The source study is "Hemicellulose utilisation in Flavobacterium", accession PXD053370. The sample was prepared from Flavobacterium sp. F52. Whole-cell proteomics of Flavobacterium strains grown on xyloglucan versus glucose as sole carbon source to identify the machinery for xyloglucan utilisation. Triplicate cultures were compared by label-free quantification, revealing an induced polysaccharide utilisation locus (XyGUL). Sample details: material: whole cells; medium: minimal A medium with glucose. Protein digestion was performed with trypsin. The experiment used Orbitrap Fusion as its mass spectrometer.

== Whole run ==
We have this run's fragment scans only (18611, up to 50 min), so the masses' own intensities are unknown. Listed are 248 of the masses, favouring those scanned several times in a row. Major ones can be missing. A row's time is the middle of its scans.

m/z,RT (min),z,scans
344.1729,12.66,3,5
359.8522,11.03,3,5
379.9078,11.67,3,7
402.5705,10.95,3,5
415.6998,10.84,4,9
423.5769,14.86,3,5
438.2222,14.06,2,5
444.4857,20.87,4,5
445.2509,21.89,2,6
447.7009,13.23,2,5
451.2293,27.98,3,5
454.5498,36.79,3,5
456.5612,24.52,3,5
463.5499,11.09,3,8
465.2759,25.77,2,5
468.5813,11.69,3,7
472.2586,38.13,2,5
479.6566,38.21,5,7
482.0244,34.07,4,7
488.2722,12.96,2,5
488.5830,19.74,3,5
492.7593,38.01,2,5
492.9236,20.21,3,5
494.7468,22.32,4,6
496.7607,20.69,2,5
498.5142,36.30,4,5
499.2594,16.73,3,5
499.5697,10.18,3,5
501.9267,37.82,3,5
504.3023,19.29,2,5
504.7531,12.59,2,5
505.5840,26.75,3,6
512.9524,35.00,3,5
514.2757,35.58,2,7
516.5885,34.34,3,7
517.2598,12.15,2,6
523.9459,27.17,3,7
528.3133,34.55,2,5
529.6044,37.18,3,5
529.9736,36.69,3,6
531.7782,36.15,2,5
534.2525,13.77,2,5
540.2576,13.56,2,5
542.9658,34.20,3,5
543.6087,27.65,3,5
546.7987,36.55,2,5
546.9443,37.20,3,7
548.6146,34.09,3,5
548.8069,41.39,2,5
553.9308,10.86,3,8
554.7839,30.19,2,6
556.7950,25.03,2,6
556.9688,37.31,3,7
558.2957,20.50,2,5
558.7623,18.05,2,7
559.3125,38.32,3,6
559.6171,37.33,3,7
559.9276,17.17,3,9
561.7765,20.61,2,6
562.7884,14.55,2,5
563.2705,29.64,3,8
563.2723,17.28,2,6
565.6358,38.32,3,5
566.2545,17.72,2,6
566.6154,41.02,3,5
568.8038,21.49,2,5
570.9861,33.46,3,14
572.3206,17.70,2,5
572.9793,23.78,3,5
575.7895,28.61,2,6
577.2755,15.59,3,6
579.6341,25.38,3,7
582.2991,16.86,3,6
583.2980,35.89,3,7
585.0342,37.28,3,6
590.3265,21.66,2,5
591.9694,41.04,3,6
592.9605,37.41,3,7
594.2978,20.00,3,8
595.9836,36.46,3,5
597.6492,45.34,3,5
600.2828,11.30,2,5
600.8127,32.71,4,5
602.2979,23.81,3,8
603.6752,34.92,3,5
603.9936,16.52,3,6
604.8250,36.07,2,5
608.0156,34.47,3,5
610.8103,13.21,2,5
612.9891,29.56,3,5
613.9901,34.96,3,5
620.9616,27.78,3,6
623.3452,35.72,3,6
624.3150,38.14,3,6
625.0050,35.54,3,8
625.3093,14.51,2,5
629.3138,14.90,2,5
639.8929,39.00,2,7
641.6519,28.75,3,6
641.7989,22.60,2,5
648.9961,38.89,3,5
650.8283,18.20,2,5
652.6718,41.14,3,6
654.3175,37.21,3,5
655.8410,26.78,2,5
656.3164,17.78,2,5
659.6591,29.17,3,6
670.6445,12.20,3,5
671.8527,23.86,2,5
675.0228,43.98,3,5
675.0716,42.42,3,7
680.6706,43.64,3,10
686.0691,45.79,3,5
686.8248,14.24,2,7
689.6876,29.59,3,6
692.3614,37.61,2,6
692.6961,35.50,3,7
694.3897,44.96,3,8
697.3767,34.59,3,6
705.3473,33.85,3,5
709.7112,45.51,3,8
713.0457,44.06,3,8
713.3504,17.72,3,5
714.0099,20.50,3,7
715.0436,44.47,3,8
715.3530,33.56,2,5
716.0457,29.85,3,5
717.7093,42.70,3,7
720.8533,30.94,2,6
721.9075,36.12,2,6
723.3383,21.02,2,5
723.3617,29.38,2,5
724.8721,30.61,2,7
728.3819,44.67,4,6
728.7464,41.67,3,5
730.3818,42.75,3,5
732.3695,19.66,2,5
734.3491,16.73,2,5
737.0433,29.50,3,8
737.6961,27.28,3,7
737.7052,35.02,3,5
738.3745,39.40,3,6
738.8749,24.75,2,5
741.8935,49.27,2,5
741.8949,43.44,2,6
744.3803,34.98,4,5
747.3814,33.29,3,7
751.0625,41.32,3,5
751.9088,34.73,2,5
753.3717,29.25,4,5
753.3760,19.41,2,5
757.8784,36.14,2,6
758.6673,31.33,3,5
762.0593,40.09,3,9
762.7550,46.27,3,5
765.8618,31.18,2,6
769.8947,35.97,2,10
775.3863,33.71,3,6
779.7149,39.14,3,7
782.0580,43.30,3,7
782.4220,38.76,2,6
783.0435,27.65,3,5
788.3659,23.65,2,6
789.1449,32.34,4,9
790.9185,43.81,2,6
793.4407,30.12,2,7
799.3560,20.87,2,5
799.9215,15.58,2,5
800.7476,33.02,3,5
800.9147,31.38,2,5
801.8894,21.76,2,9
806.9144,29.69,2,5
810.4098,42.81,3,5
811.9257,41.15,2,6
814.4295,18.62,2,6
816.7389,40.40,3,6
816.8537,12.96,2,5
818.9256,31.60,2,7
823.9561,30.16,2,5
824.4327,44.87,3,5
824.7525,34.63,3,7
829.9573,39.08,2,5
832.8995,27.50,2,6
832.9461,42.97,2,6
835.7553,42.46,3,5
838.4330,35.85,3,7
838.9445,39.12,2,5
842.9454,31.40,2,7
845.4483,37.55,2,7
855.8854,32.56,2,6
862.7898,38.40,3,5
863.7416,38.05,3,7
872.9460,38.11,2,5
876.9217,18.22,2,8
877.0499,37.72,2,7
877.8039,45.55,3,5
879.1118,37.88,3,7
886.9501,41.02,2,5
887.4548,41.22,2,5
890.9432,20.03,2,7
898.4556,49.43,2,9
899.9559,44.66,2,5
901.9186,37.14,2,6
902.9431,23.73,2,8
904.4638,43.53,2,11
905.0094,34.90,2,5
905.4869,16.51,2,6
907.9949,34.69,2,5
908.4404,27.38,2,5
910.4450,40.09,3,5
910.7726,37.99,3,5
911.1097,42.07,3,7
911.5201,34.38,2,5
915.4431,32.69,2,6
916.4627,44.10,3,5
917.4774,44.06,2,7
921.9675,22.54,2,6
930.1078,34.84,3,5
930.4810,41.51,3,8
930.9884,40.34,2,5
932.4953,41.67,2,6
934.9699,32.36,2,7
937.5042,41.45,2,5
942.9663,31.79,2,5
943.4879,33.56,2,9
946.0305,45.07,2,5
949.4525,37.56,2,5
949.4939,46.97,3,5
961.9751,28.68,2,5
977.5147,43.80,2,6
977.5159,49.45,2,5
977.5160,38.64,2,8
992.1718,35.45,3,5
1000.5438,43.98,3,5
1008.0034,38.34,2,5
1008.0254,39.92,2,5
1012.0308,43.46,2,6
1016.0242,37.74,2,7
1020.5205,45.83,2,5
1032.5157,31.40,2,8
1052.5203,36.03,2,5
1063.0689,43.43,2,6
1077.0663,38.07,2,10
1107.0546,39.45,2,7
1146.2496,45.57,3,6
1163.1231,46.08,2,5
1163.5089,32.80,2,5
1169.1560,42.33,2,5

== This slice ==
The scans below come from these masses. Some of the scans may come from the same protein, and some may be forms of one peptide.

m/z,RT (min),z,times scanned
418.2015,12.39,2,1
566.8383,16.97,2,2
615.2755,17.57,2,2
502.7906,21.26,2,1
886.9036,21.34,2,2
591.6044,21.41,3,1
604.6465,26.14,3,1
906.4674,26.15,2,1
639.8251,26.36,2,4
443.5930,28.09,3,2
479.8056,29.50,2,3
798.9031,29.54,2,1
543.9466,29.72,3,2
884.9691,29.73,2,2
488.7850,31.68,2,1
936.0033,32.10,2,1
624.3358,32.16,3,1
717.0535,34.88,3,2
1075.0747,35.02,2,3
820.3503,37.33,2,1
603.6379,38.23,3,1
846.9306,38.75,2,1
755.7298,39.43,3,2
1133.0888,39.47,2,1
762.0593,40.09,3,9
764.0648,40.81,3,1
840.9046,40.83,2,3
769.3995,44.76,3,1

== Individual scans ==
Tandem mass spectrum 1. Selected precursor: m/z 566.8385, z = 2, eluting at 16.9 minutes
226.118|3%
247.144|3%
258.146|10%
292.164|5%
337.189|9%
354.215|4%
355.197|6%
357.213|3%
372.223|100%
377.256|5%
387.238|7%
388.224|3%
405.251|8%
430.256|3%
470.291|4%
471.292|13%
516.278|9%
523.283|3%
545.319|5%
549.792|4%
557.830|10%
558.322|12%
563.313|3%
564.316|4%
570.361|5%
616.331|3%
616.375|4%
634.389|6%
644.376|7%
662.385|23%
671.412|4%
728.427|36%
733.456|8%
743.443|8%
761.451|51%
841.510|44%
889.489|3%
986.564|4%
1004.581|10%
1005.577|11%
Putative peptide: KYLGTVVPQK
ID confidence: likely
Alternative assignments: KYIGTVVPQK (long shot)
Mass alone cannot separate the I and L versions.
From: Cysteine desulfurase activator complex subunit SufB (sufB, A0A1G5BKD4, Flavobacterium anhuiense)
Peak assignments (best match): 226.12 (internal-PQ), 258.15 (y2-NH3), 292.16 (b2), 354.22 (y3-H2O), 355.20 (y3-NH3), 357.21 (internal-GTVV), 372.22 (y3), 377.26 (a3), 387.24 (b3-H2O), 388.22 (b3-NH3), 405.25 (b3), 471.29 (y4), 557.83 (p-H2O 2+), 558.32 (p-NH3 2+), 563.31 (b5), 570.36 (y5), 634.39 (a6), 644.38 (b6-H2O), 662.39 (b6), 671.41 (y6), 728.43 (y7), 733.46 (a7), 743.44 (b7-H2O), 761.45 (b7), 841.51 (y8), 986.56 (b9), 1004.58 (y9), 1005.58 (y9 M+1)

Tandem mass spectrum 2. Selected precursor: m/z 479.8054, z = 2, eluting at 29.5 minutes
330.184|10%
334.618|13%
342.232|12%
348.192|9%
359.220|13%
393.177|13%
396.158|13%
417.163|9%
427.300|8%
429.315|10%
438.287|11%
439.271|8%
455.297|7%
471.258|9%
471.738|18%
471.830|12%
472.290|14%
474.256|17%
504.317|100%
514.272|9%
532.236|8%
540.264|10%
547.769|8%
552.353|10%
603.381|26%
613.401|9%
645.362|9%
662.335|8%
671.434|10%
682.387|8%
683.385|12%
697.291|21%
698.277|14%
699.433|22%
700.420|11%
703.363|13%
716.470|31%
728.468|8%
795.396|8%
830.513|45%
Putative peptide: KNIVPFLK
ID confidence: near certain
Alternative assignments: none in contention
Peak assignments: 427.30 (a4), 455.30 (b4), 504.32 (y4), 552.35 (b5), 603.38 (y5), 682.39 (b6-NH3), 716.47 (y6), 830.51 (y7)

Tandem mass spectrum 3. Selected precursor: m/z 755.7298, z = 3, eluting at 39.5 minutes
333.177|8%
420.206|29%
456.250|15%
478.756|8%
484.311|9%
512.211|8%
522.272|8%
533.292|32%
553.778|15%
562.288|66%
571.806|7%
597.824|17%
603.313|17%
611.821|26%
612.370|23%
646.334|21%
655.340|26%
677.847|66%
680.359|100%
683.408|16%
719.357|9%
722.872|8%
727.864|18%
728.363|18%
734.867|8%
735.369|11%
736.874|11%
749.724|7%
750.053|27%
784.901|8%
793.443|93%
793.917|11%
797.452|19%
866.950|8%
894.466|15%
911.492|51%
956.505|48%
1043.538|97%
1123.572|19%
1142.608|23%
Putative peptide: LKELQANNPDVSYLFLSADK
ID confidence: likely
Alternative assignments: LKELQANNPDVSYLFISADK (long shot)
Mass alone cannot separate the I and L versions.
From: Alkyl hydroperoxide reductase/ Thiol specific antioxidant/ Mal allergen (NU08_4459, A0A444VSB7, Flavobacterium anhuiense)
Peak assignments (best match): 333.18 (y3), 420.21 (y4), 456.25 (b8 2+), 478.76 (y8 2+), 484.31 (b4), 522.27 (y9 2+), 533.29 (y5), 553.78 (b10-NH3 2+), 562.29 (b10 2+), 571.81 (y10 2+), 603.31 (b11-NH3 2+), 611.82 (b11 2+), 612.37 (b5), 646.33 (b12-H2O 2+), 655.34 (b12 2+), 677.85 (y12 2+), 680.36 (y6), 683.41 (b6), 727.86 (b13-H2O 2+), 728.36 (b13-NH3 2+), 734.87 (y13 2+), 735.37 (y13 2+ M+1), 736.87 (b13 2+), 749.72 (p-H2O 3+), 750.05 (p-NH3 3+), 784.90 (b14-NH3 2+), 793.44 (y7), 797.45 (b7), 866.95 (b15 2+), 894.47 (b8-NH3), 911.49 (b8), 956.51 (y8), 1043.54 (y9), 1123.57 (b10), 1142.61 (y10)

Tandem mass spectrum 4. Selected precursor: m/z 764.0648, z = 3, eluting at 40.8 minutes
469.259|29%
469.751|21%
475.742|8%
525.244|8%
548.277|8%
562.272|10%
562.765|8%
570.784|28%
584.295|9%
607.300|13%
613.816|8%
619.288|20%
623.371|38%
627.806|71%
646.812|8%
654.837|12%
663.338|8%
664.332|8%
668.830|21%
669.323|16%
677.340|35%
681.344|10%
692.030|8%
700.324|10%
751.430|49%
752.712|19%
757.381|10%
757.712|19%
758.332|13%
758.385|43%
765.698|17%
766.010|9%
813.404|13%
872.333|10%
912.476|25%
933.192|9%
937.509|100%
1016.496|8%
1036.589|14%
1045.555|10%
Putative peptide: AEIDRDIVNNNVWQSYLLK
ID confidence: near certain
Alternative assignments: none in contention
From: Outer membrane efflux protein (BB050_03201, A0AAC9D2A0, Flavobacterium anhuiense)
Peak assignments: 469.26 (y7 2+), 562.27 (b10-NH3 2+), 570.78 (b10 2+), 619.29 (b11-NH3 2+), 623.37 (y5), 627.81 (b11 2+), 668.83 (b12-NH3 2+), 677.34 (b12 2+), 681.34 (y11-NH3 2+), 700.32 (b6), 751.43 (y6), 758.39 (p-NH3 3+), 813.40 (b7), 912.48 (b8), 937.51 (y7), 1036.59 (y8), 1045.56 (y17 2+)

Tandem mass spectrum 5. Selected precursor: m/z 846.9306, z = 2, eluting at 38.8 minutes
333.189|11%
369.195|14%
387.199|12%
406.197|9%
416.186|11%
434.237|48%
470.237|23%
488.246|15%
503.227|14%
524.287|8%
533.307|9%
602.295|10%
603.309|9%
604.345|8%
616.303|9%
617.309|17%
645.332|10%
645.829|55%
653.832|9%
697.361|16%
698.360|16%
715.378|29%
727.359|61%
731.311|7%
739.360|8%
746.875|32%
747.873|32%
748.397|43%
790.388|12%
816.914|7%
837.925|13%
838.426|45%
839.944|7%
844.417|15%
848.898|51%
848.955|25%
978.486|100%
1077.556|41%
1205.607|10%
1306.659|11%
Putative peptide: ISWTQVETGSAVTWK
ID confidence: near certain
Alternative assignments: none in contention
From: Cysteine desulfurase activator complex subunit SufB (sufB, A0A1G5BKD4, Flavobacterium anhuiense)
Peak assignments: 333.19 (y2), 369.20 (b3-H2O), 387.20 (b3), 434.24 (y3), 470.24 (b4-H2O), 488.25 (b4), 503.23 (internal-SWTQ), 533.31 (y4), 603.31 (y11 2+), 604.35 (y5), 616.30 (b5), 653.83 (y12 2+), 697.36 (b6-H2O), 715.38 (b6), 746.88 (y13 2+), 748.40 (y7), 790.39 (y14 2+), 837.93 (p-H2O 2+), 838.43 (p-NH3 2+), 844.42 (b7), 978.49 (y9), 1077.56 (y10), 1205.61 (y11), 1306.66 (y12)

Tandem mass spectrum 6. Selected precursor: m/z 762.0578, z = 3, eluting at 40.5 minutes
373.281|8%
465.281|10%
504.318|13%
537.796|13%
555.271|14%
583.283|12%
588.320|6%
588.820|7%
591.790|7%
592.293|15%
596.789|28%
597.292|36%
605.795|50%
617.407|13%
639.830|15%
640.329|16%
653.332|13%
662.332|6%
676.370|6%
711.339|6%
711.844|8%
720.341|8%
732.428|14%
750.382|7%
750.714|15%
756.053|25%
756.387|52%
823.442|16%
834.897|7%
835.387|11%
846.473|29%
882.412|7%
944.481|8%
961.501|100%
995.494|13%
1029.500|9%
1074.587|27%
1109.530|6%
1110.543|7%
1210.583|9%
Putative peptide: not identified

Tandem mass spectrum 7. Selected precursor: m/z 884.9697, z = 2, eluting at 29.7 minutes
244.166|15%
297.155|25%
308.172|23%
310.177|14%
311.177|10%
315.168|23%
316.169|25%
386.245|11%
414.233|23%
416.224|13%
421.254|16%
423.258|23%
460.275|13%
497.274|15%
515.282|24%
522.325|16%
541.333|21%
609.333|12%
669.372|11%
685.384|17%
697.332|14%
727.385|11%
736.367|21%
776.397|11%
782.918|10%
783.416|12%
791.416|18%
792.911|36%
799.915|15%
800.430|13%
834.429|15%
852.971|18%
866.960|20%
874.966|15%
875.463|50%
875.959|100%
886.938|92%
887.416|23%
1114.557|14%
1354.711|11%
Putative peptide: no reliable match

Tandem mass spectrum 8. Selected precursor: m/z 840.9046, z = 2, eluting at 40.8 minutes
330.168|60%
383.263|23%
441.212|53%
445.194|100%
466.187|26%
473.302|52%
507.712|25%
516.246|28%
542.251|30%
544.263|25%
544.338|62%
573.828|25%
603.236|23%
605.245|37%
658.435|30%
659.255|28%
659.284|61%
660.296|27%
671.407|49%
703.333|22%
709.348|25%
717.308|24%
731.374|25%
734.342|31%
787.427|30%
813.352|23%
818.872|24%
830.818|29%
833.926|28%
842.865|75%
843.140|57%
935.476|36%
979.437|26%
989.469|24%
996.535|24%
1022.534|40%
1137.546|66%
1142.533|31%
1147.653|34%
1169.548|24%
Putative peptide: TLDDVDPELLEMYK
ID confidence: very likely
Alternative assignments: none in contention
From: Cysteine desulfurase activator complex subunit SufB (sufB, A0A1G5BKD4, Flavobacterium anhuiense)
Peak assignments: 330.17 (b3), 441.21 (y3), 445.19 (b4), 544.26 (b5), 659.28 (b6), 1022.53 (y8), 1137.55 (y9)

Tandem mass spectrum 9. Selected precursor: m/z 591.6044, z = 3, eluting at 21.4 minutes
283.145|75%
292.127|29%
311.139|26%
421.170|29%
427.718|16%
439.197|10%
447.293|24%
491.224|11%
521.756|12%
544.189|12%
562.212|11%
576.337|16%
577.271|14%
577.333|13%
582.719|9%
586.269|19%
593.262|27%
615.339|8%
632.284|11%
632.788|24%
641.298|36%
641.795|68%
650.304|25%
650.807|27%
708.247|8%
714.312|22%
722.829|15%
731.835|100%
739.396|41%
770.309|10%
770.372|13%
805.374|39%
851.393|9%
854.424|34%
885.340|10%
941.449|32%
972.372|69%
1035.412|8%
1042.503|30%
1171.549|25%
Putative peptide: YFYQETSDYETAKK
ID confidence: near certain
Alternative assignments: none in contention
Peak assignments: 283.15 (a2), 292.13 (internal-YQ), 311.14 (b2), 421.17 (internal-YQE), 427.72 (y7 2+), 439.20 (internal-FYQ), 447.29 (y4), 521.76 (y9 2+), 576.34 (y5), 577.27 (y10-H2O 2+), 586.27 (y10 2+), 641.30 (y11-H2O 2+), 641.80 (y11-NH3 2+), 650.30 (y11 2+), 650.81 (y11 2+ M+1), 722.83 (y12-H2O 2+), 731.84 (y12 2+), 739.40 (y6), 805.37 (y13 2+), 854.42 (y7), 941.45 (y8), 1042.50 (y9), 1171.55 (y10)

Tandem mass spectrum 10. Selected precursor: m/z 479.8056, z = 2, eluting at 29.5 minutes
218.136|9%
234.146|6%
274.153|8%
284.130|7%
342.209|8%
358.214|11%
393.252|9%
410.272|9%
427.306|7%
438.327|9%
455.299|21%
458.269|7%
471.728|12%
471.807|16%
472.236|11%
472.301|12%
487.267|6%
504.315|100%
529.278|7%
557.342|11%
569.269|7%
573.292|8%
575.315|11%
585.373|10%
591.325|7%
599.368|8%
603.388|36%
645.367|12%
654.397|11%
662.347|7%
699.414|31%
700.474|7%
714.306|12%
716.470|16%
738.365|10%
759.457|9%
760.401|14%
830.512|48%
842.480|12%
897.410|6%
Same precursor as scan 2 and at about the same time. The peaks in common include that scan's b4, y4, y5, y6 and y7.
Putative peptide: KNIVPFLK
ID confidence: near certain
Alternative assignments: none in contention
Peak assignments: 358.21 (internal-PFL), 455.30 (b4), 504.32 (y4), 603.39 (y5), 699.41 (b6), 716.47 (y6), 830.51 (y7)

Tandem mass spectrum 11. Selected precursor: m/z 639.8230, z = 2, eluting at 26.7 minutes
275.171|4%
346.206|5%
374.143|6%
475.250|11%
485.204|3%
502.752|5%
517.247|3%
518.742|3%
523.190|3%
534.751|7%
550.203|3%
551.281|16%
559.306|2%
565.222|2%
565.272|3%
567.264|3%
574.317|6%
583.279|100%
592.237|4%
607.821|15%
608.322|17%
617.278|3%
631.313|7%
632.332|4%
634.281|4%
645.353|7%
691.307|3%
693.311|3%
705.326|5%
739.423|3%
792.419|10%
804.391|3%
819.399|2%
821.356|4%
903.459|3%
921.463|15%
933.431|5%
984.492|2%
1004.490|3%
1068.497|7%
Putative peptide: LPM[+15.9949]EFAVEAQK
ID confidence: near certain
Alternative assignments: none in contention
From: Cysteine desulfurase activator complex subunit SufB (sufB, A0A1G5BKD4, Flavobacterium anhuiense)
Peak assignments: 275.17 (y2), 346.21 (y3), 475.25 (y4), 502.75 (y9-CH4SO 2+), 534.75 (y9 2+), 551.28 (y10-CH4SO 2+), 574.32 (y5), 583.28 (y10 2+), 592.24 (internal-PM[+15.9949]EFA), 607.82 (p-CH4SO 2+), 608.32 (p-CH4SO 2+ M+1), 631.31 (p-NH3 2+), 634.28 (b5), 645.35 (y6), 691.31 (internal-PM[+15.9949]EFAV), 705.33 (b6), 792.42 (y7), 804.39 (b7), 903.46 (y8-H2O), 921.46 (y8), 933.43 (b8), 1068.50 (y9)

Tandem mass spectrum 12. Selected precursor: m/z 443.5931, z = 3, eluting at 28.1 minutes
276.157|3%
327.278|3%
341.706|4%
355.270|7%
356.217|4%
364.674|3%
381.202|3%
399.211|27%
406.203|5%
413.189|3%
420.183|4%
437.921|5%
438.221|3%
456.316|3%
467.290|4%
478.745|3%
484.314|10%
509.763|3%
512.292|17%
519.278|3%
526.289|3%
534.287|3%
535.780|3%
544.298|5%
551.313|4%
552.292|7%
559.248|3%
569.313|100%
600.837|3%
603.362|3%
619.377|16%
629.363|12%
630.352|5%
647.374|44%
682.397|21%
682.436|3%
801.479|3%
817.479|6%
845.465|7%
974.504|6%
Putative peptide: KILEYLGLSHR
ID confidence: near certain
Alternative assignments: none in contention
Peak assignments: 276.16 (y5-H2O 2+), 327.28 (a3), 341.71 (y6 2+), 355.27 (b3), 356.22 (internal-ILE), 381.20 (y3-H2O), 399.21 (y3), 437.92 (p-NH3 3+), 456.32 (a4), 467.29 (b4-NH3), 478.75 (y8-H2O 2+), 484.31 (b4), 512.29 (y4), 519.28 (internal-ILEY), 535.78 (y9-NH3 2+), 544.30 (y9 2+), 551.31 (y5-H2O), 552.29 (y5-NH3), 569.31 (y5), 600.84 (y10 2+), 619.38 (a5), 629.36 (b5-H2O), 630.35 (b5-NH3), 647.37 (b5), 682.40 (y6), 817.48 (b7), 845.47 (y7), 974.50 (y8)

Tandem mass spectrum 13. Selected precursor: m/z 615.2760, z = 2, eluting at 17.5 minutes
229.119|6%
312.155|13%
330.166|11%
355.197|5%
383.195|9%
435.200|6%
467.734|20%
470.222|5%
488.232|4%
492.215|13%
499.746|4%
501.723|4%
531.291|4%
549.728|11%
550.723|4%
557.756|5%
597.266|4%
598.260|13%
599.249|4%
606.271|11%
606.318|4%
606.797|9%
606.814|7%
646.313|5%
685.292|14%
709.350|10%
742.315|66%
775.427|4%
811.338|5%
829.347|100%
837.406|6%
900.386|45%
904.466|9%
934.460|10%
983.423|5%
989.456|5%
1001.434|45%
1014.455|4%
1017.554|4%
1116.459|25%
Putative peptide: IDTASGSYMER
ID confidence: near certain
Alternative assignments: none in contention
Peak assignments: 229.12 (b2), 312.16 (b3-H2O), 330.17 (b3), 383.20 (b4-H2O), 435.20 (y3), 470.22 (b5-H2O), 488.23 (b5), 492.22 (y9-H2O 2+), 549.73 (y10-H2O 2+), 598.26 (y4), 606.27 (p-H2O 2+), 685.29 (y5), 742.32 (y6), 811.34 (y7-H2O), 829.35 (y7), 900.39 (y8), 983.42 (y9-H2O), 1001.43 (y9), 1116.46 (y10)

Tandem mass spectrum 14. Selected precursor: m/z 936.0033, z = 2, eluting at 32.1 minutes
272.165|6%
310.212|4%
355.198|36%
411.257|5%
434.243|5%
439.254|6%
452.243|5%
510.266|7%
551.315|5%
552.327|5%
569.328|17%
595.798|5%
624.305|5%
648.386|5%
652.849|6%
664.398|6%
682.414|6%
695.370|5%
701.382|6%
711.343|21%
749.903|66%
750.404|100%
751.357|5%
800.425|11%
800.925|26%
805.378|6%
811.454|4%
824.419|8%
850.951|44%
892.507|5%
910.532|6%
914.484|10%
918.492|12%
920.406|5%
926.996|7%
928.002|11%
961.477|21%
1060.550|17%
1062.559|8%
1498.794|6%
Putative peptide: AVTTPVIEVHISNTYAR
ID confidence: near certain
Alternative assignments: none in contention
From: 3-dehydroquinate dehydratase (aroQ, A0A1G5JFZ9, Flavobacterium anhuiense)
Peak assignments: 272.17 (b3), 310.21 (internal-PVI), 355.20 (b4-H2O), 411.26 (internal-TPVI), 439.25 (internal-PVIE), 452.24 (b5-H2O), 510.27 (y4), 551.32 (b6-H2O), 569.33 (b6), 624.31 (y5), 664.40 (b7-H2O), 682.41 (b7), 701.38 (y12 2+), 711.34 (y6), 749.90 (y13 2+), 750.40 (y13 2+ M+1), 800.43 (y14 2+), 811.45 (b8), 824.42 (y7), 850.95 (y15 2+), 892.51 (b9-H2O), 910.53 (b9), 927.00 (p-H2O 2+), 961.48 (y8), 1060.55 (y9), 1498.79 (y13)

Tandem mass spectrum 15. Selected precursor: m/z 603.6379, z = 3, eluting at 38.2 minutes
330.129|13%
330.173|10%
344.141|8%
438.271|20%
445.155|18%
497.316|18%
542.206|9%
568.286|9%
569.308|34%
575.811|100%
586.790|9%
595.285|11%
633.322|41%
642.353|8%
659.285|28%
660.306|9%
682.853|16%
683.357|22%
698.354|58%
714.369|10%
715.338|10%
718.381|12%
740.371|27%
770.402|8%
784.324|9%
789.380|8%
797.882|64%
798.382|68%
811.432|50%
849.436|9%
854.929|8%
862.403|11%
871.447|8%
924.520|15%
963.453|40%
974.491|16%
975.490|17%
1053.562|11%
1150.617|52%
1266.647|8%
Compared with scan 8, this peptide measures about 128.10 Da heavier. Recurring here: scan 8's b6. Shifted by that mass: scan 8's y3 to 569.31 (y4 here), y8 to 1150.62 (y9 here).
Putative peptide: TLDDVDPELLEMYKK
ID confidence: near certain
Alternative assignments: none in contention
From: Cysteine desulfurase activator complex subunit SufB (sufB, A0A1G5BKD4, Flavobacterium anhuiense)
Peak assignments: 330.13 (internal-DDV), 438.27 (y3), 445.16 (internal-DDVD), 569.31 (y4), 575.81 (y9 2+), 633.32 (y10 2+), 659.29 (b6), 682.85 (y11 2+), 683.36 (y11 2+ M+1), 698.35 (y5), 740.37 (y12 2+), 789.38 (y13-NH3 2+), 797.88 (y13 2+), 798.38 (y13 2+ M+1), 811.43 (y6), 924.52 (y7), 1053.56 (y8), 1150.62 (y9)

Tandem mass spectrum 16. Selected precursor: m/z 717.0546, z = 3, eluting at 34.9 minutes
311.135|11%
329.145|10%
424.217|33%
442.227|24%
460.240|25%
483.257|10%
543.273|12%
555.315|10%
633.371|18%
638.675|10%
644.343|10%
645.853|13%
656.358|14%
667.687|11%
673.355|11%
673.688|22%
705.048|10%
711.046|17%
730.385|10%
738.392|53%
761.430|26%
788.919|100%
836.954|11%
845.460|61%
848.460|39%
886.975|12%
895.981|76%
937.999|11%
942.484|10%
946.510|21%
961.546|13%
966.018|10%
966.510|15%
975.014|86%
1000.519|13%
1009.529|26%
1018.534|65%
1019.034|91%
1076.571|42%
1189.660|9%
Putative peptide: LSGTTLTGQTIDLSQFNKPK
ID confidence: near certain
Alternative assignments: none in contention
Peak assignments: 442.23 (b5-H2O), 460.24 (b5), 555.32 (b6-H2O), 633.37 (y5), 645.85 (y11 2+), 656.36 (b7-H2O), 711.05 (p-H2O 3+), 738.39 (y13 2+), 761.43 (y6), 788.92 (y14 2+), 836.95 (y15-NH3 2+), 845.46 (y15 2+), 848.46 (y7), 886.98 (y16-H2O 2+), 895.98 (y16 2+), 938.00 (y17-NH3 2+), 942.48 (b10-H2O), 946.51 (y17 2+), 961.55 (y8), 966.02 (y18-H2O 2+), 966.51 (y18-NH3 2+), 975.01 (y18 2+), 1009.53 (y19-H2O 2+), 1018.53 (y19 2+), 1019.03 (y19 2+ M+1), 1076.57 (y9), 1189.66 (y10)

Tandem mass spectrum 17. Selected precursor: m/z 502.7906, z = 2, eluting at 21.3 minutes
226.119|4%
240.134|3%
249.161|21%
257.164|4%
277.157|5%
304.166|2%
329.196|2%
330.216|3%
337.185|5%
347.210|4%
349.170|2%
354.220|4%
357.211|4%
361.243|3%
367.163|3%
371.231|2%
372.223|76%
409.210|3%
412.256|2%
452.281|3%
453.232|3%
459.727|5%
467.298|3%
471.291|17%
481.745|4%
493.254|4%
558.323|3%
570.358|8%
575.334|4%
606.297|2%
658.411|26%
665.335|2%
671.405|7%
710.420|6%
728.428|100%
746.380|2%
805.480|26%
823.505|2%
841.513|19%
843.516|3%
Putative peptide: YLGTVVPQK
ID confidence: likely
Alternative assignments: YIGTVVPQK (long shot)
Mass alone cannot separate the I and L versions.
From: Cysteine desulfurase activator complex subunit SufB (sufB, A0A1G5BKD4, Flavobacterium anhuiense)
Peak assignments (best match): 226.12 (internal-PQ), 249.16 (a2), 277.16 (b2), 357.21 (internal-GTVV), 371.23 (internal-LGTV), 372.22 (y3), 412.26 (y8-H2O 2+), 471.29 (y4), 570.36 (y5), 671.41 (y6), 710.42 (y7-H2O), 728.43 (y7), 823.51 (y8-H2O), 841.51 (y8)

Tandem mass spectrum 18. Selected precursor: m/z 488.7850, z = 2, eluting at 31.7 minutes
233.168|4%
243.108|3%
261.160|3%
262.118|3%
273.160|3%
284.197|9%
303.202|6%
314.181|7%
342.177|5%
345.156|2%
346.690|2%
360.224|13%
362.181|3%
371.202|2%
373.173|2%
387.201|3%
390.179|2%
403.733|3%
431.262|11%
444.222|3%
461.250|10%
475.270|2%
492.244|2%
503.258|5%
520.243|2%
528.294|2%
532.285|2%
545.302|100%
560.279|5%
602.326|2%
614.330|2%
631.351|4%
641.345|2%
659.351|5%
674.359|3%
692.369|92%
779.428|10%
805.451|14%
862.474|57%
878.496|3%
Putative peptide: no reliable match

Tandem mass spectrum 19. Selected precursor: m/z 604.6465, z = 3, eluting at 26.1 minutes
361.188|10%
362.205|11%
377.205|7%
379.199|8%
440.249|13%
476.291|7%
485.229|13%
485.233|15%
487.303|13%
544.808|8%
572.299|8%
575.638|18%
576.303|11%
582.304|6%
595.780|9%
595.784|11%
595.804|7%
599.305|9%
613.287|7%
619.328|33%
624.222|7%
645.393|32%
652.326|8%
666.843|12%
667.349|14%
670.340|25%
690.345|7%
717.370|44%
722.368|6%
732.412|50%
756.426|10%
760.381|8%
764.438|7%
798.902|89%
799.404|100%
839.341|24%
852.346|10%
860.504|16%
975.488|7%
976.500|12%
Putative peptide: SKYTEDDLKIELETK
ID confidence: near certain
Alternative assignments: none in contention
From: Cysteine desulfurase activator complex subunit SufB (sufB, A0A1G5BKD4, Flavobacterium anhuiense)
Peak assignments: 361.19 (b3-H2O), 377.21 (y3), 379.20 (b3), 487.30 (y8 2+), 544.81 (y9 2+), 575.64 (y14 3+), 619.33 (y5), 666.84 (y11 2+), 667.35 (y11 2+ M+1), 717.37 (y12 2+), 732.41 (y6), 798.90 (y13 2+), 799.40 (y13 2+ M+1), 839.34 (b7), 860.50 (y7)

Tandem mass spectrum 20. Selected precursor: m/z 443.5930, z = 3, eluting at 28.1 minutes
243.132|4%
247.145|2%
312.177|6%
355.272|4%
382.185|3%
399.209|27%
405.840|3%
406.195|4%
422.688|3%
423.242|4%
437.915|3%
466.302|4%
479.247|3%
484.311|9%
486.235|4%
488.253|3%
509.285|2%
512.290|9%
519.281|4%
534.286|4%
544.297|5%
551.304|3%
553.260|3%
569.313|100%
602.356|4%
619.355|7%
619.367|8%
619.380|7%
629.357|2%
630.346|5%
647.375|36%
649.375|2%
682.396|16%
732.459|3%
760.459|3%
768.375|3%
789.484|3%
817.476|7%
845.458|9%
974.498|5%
Same precursor as scan 12 and at about the same time. Recurring here: scan 12's b7, y3, y4, y5, y6, y7, y8 and y9 2+.
Putative peptide: KILEYLGLSHR
ID confidence: near certain
Alternative assignments: none in contention
Peak assignments: 243.13 (internal-LE), 312.18 (y2), 355.27 (b3), 382.19 (y3-NH3), 399.21 (y3), 406.20 (internal-LEY), 437.92 (p-NH3 3+), 466.30 (b4-H2O), 479.25 (y8-NH3 2+), 484.31 (b4), 512.29 (y4), 519.28 (internal-ILEY), 544.30 (y9 2+), 551.30 (y5-H2O), 569.31 (y5), 619.38 (a5), 629.36 (b5-H2O), 630.35 (b5-NH3), 647.38 (b5), 682.40 (y6), 732.46 (a6), 760.46 (b6), 789.48 (a7), 817.48 (b7), 845.46 (y7), 974.50 (y8)

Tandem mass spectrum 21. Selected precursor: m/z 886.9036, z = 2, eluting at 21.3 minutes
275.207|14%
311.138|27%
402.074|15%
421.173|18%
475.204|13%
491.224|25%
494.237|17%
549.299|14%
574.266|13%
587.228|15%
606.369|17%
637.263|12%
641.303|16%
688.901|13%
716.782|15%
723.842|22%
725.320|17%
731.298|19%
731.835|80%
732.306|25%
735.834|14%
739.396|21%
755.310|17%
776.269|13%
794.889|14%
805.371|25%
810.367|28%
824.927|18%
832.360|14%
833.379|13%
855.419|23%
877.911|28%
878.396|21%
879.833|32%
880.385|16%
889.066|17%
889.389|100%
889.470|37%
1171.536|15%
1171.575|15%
The same neutral mass as scan 9, at another charge and at about the same time. Shared peaks include that scan's b2, y6, y10, y12 2+ and y13 2+.
Putative peptide: YFYQETSDYETAKK
ID confidence: near certain
Alternative assignments: none in contention
Peak assignments: 275.21 (y2), 311.14 (b2), 421.17 (internal-YQE), 641.30 (y11-H2O 2+), 731.30 (b5), 731.84 (y12 2+), 739.40 (y6), 805.37 (y13 2+), 878.40 (p-NH3 2+), 1171.54 (y10)

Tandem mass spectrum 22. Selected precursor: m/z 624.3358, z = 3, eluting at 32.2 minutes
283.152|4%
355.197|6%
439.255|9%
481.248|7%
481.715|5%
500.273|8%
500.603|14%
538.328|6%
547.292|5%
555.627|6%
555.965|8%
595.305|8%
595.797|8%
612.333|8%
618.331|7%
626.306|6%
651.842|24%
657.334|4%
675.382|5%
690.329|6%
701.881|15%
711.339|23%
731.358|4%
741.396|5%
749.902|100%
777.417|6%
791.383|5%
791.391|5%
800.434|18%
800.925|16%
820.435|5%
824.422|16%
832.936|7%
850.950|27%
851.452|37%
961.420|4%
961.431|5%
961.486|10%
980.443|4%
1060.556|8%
The same neutral mass as scan 14, in a different charge state and at about the same time. Recurring here: that scan's y6, y7, y8, y9, y13 2+, y14 2+ and y15 2+.
Putative peptide: AVTTPVIEVHISNTYAR
ID confidence: near certain
Alternative assignments: none in contention
From: 3-dehydroquinate dehydratase (aroQ, A0A1G5JFZ9, Flavobacterium anhuiense)
Peak assignments: 355.20 (b4-H2O), 439.26 (internal-PVIE), 481.25 (y8 2+), 595.31 (y10 2+), 618.33 (p-H2O 3+), 651.84 (y11 2+), 675.38 (internal-PVIEVH), 711.34 (y6), 741.40 (y13-NH3 2+), 749.90 (y13 2+), 800.43 (y14 2+), 824.42 (y7), 850.95 (y15 2+), 851.45 (y15 2+ M+1), 961.49 (y8), 1060.56 (y9)

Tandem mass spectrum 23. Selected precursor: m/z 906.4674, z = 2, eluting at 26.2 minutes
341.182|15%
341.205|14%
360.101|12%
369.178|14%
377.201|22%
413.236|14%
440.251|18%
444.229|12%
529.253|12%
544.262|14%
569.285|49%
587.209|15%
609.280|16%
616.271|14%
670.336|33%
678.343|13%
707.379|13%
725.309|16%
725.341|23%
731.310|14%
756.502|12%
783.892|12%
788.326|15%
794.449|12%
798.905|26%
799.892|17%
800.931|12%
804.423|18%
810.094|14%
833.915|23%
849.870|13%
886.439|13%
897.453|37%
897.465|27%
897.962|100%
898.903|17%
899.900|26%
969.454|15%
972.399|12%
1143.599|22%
Putative peptide: SKYTEDDLKIELETK
ID confidence: toss-up
Alternative assignments: none in contention
From: Cysteine desulfurase activator complex subunit SufB (sufB, A0A1G5BKD4, Flavobacterium anhuiense), if the peptide is right
Peak assignments: 360.10 (internal-EDD), 377.20 (y3), 609.28 (b5), 798.91 (y13 2+), 897.47 (p-H2O 2+), 897.96 (p-NH3 2+)

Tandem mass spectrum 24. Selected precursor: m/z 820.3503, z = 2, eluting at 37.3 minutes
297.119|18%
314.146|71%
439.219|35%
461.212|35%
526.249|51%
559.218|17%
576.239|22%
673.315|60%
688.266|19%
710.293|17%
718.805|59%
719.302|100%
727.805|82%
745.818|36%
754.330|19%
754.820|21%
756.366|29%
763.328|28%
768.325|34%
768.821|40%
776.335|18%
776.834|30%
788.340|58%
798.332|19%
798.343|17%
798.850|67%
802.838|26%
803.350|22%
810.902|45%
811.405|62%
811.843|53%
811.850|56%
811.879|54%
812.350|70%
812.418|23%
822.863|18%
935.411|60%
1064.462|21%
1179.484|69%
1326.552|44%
Putative peptide: NAQFDEFDFSYEK
ID confidence: near certain
Alternative assignments: none in contention
Peak assignments: 297.12 (b3-NH3), 314.15 (b3), 439.22 (y3), 461.21 (b4), 526.25 (y4), 559.22 (b5-NH3), 576.24 (b5), 673.32 (y5), 688.27 (b6-NH3), 718.81 (y11-H2O 2+), 719.30 (y11-NH3 2+), 727.81 (y11 2+), 754.33 (y12-H2O 2+), 754.82 (y12-NH3 2+), 763.33 (y12 2+), 788.34 (y6), 811.84 (p-NH3 2+), 812.35 (p-NH3 2+ M+1), 935.41 (y7), 1064.46 (y8), 1179.48 (y9), 1326.55 (y10)

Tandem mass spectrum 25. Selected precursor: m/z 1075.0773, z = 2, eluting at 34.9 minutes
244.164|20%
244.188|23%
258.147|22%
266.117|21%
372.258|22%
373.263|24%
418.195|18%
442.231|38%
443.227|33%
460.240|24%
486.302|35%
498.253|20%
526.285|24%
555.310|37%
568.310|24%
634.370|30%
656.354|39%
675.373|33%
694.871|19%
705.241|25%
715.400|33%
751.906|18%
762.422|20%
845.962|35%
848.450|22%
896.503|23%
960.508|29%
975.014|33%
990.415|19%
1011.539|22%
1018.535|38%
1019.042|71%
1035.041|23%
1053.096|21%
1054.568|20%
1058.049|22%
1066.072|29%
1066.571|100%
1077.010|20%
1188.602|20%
Same neutral mass as scan 16, at another charge and at about the same time. The peaks in common include scan 16's b5, y7, y18 2+ and y19 2+.
Putative peptide: LSGTTLTGQTIDLSQFNKPK
ID confidence: near certain
Alternative assignments: none in contention
Peak assignments: 244.16 (y2), 258.15 (b3), 372.26 (y3), 442.23 (b5-H2O), 460.24 (b5), 486.30 (y4), 555.31 (b6-H2O), 656.35 (b7-H2O), 848.45 (y7), 960.51 (b10), 975.01 (y18 2+), 1018.54 (y19 2+), 1019.04 (y19 2+ M+1), 1066.07 (p-H2O 2+), 1066.57 (p-NH3 2+), 1188.60 (b12)

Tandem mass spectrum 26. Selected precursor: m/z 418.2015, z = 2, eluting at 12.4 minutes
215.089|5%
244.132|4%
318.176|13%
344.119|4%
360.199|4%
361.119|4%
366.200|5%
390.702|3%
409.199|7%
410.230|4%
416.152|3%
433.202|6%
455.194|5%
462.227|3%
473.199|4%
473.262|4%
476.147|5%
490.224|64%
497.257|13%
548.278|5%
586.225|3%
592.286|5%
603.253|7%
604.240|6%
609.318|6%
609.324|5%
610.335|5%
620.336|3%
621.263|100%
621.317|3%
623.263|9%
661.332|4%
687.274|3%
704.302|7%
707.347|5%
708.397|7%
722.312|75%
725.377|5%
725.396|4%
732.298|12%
Putative peptide: LTMGDGNK
ID confidence: near certain
Alternative assignments: none in contention
From: Uncharacterized protein (NU08_0039, A0A444W4F6, Flavobacterium anhuiense)
Peak assignments: 244.13 (y2-NH3), 318.18 (y3), 344.12 (internal-GDGN), 361.12 (internal-MGDG), 409.20 (p-H2O 2+), 433.20 (y4), 473.20 (y5-NH3), 490.22 (y5), 603.25 (y6-H2O), 604.24 (y6-NH3), 621.26 (y6), 704.30 (y7-H2O), 722.31 (y7)

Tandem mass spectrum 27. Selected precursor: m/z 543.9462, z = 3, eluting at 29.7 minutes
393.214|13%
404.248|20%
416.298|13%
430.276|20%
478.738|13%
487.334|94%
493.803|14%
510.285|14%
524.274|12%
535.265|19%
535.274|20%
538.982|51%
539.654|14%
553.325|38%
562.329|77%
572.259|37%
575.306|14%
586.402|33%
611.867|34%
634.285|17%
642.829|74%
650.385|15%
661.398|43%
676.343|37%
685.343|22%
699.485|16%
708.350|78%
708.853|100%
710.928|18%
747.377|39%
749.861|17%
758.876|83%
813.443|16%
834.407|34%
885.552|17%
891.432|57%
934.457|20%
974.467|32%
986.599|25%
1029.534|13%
Putative peptide: LTMGDGNKYFVSVAK
ID confidence: very likely
Alternative assignments: none in contention
From: Uncharacterized protein (NU08_0039, A0A444W4F6, Flavobacterium anhuiense)
Peak assignments: 404.25 (y4), 642.83 (y12 2+), 650.39 (y6), 708.35 (y13 2+), 708.85 (y13 2+ M+1), 749.86 (y14-H2O 2+), 758.88 (y14 2+), 813.44 (y7)

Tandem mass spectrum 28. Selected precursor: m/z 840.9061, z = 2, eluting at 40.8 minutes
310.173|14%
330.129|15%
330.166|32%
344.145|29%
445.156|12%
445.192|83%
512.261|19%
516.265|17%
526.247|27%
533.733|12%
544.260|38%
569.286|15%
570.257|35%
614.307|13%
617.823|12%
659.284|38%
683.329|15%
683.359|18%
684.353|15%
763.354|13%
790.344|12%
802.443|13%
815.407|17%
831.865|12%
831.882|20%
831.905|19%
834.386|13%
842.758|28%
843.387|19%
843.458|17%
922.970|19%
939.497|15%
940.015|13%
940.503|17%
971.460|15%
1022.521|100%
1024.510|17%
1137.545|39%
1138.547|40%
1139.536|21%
Same precursor as scan 8 and at about the same time. Shared peaks include that scan's b3, b4, b5, b6, y8 and y9.
Putative peptide: TLDDVDPELLEMYK
ID confidence: very likely
Alternative assignments: none in contention
From: Cysteine desulfurase activator complex subunit SufB (sufB, A0A1G5BKD4, Flavobacterium anhuiense)
Peak assignments: 310.17 (y2), 330.13 (internal-DDV), 330.17 (b3), 344.15 (internal-LDD), 445.16 (internal-DDVD), 445.19 (b4), 516.27 (a5), 526.25 (b5-H2O), 544.26 (b5), 570.26 (y4), 659.28 (b6), 831.91 (p-H2O 2+), 1022.52 (y8), 1137.55 (y9), 1138.55 (y9 M+1)

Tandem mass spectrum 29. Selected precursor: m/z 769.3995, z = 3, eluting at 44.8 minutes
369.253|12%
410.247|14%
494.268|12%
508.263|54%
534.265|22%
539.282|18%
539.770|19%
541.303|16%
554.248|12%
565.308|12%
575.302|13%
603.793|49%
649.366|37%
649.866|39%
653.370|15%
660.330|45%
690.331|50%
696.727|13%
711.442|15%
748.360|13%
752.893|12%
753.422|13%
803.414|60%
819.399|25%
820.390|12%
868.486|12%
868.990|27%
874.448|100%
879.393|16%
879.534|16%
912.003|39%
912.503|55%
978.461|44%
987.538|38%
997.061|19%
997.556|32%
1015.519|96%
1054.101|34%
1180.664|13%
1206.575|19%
Putative peptide: DENQLHAAVVELIALDDAEIK
ID confidence: very likely
Alternative assignments: none in contention
From: Cysteine desulfurase activator complex subunit SufB (sufB, A0A1G5BKD4, Flavobacterium anhuiense)
Peak assignments: 494.27 (y9 2+), 575.30 (y5), 603.79 (b11 2+), 660.33 (b12 2+), 690.33 (y6), 803.41 (y7), 874.45 (y8), 879.39 (b8), 978.46 (b9), 987.54 (y9), 1206.58 (b11)

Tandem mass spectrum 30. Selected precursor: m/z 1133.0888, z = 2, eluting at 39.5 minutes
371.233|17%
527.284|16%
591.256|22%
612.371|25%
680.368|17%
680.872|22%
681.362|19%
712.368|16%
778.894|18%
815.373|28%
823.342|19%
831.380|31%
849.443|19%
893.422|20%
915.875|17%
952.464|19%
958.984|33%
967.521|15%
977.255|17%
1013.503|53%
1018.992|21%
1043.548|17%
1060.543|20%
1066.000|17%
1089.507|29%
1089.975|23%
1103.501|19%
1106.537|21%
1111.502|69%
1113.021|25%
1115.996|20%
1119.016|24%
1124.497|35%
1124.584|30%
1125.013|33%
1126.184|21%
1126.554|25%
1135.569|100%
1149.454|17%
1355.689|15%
Putative peptide: LKELQANNPDVSYLFLSADK
ID confidence: toss-up
Alternative assignments: LKELQANNPDVSYLFISADK (long shot)
Mass alone cannot separate the I and L versions.
From: Alkyl hydroperoxide reductase/ Thiol specific antioxidant/ Mal allergen (NU08_4459, A0A444VSB7, Flavobacterium anhuiense), if the peptide is right
Peak assignments (best match): 371.23 (b3), 612.37 (b5), 680.37 (y6), 1043.55 (y9), 1106.54 (b10-NH3), 1124.58 (p-NH3 2+)

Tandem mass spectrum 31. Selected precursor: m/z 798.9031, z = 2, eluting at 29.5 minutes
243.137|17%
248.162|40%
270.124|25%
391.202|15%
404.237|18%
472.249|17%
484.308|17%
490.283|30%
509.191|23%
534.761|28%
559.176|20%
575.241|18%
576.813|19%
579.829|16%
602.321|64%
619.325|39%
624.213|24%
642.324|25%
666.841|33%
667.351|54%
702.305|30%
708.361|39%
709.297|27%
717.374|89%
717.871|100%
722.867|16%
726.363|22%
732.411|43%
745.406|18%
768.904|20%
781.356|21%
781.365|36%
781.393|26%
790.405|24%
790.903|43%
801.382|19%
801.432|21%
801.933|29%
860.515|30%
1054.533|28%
Against scan 19, this peptide measures about 215.13 Da lighter. The peaks in common include that scan's y5, y6, y7, y11 2+ and y12 2+. Moved by the same mass: that scan's b7 to 624.21 (b5 here).
Putative peptide: YTEDDLKIELETK
ID confidence: near certain
Alternative assignments: none in contention
From: Cysteine desulfurase activator complex subunit SufB (sufB, A0A1G5BKD4, Flavobacterium anhuiense)
Peak assignments: 248.16 (y2), 484.31 (internal-LKIE), 490.28 (y4), 509.19 (b4), 602.32 (y10 2+), 619.33 (y5), 624.21 (b5), 666.84 (y11 2+), 708.36 (y12-H2O 2+), 717.37 (y12 2+), 717.87 (y12 2+ M+1), 732.41 (y6), 790.41 (p-NH3 2+), 790.90 (p-NH3 2+ M+1), 860.52 (y7)

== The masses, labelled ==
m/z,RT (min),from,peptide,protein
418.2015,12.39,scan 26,LTMGDGNK,Uncharacterized protein (A0A444W4F6)
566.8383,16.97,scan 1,KYLGTVVPQK (I or L uncertain),sufB
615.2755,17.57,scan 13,IDTASGSYMER,-
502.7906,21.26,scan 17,YLGTVVPQK (I or L uncertain),sufB
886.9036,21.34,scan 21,YFYQETSDYETAKK,-
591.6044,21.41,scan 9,YFYQETSDYETAKK,-
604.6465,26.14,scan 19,SKYTEDDLKIELETK,sufB
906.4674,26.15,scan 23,SKYTEDDLKIELETK (uncertain),"sufB, if the peptide is right"
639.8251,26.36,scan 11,LPM[+15.9949]EFAVEAQK,sufB
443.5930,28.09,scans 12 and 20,KILEYLGLSHR,-
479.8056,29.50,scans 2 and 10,KNIVPFLK,-
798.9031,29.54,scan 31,YTEDDLKIELETK,sufB
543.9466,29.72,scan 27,LTMGDGNKYFVSVAK,Uncharacterized protein (A0A444W4F6)
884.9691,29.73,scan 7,unknown,-
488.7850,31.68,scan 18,unknown,-
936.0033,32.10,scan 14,AVTTPVIEVHISNTYAR,aroQ
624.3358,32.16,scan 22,AVTTPVIEVHISNTYAR,aroQ
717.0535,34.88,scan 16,LSGTTLTGQTIDLSQFNKPK,-
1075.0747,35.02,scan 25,LSGTTLTGQTIDLSQFNKPK,-
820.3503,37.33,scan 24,NAQFDEFDFSYEK,-
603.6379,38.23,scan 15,TLDDVDPELLEMYKK,sufB
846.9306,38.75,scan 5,ISWTQVETGSAVTWK,sufB
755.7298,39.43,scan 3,LKELQANNPDVSYLFLSADK (I or L uncertain),Alkyl hydroperoxide reductase/ Thiol specific antioxidant/ Mal allergen (A0A444VSB7)
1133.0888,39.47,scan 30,LKELQANNPDVSYLFLSADK (only a guess),"Alkyl hydroperoxide reductase/ Thiol specific antioxidant/ Mal allergen (A0A444VSB7), if the peptide is right"
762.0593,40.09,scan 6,unknown,-
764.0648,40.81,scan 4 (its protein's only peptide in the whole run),AEIDRDIVNNNVWQSYLLK,Outer membrane efflux protein (A0AAC9D2A0) (rests on one peptide)
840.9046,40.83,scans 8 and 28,TLDDVDPELLEMYK,sufB
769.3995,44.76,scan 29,DENQLHAAVVELIALDDAEIK,sufB

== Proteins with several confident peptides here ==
- Scans 1, 5, 8, 11, 15, 17, 19, 28, 29 and 31: 9 peptides of Cysteine desulfurase activator complex subunit SufB (sufB, A0A1G5BKD4, Flavobacterium anhuiense). These scans cover residues 2-16, 99-113, 169-178, 247-267, 301-315 and 461-471 of its 482 residues. Scan 23 may belong here too.
- Scans 26 and 27: 2 peptides of Uncharacterized protein (NU08_0039, A0A444W4F6, Flavobacterium anhuiense). These scans cover residues 159-173 of its 174 residues.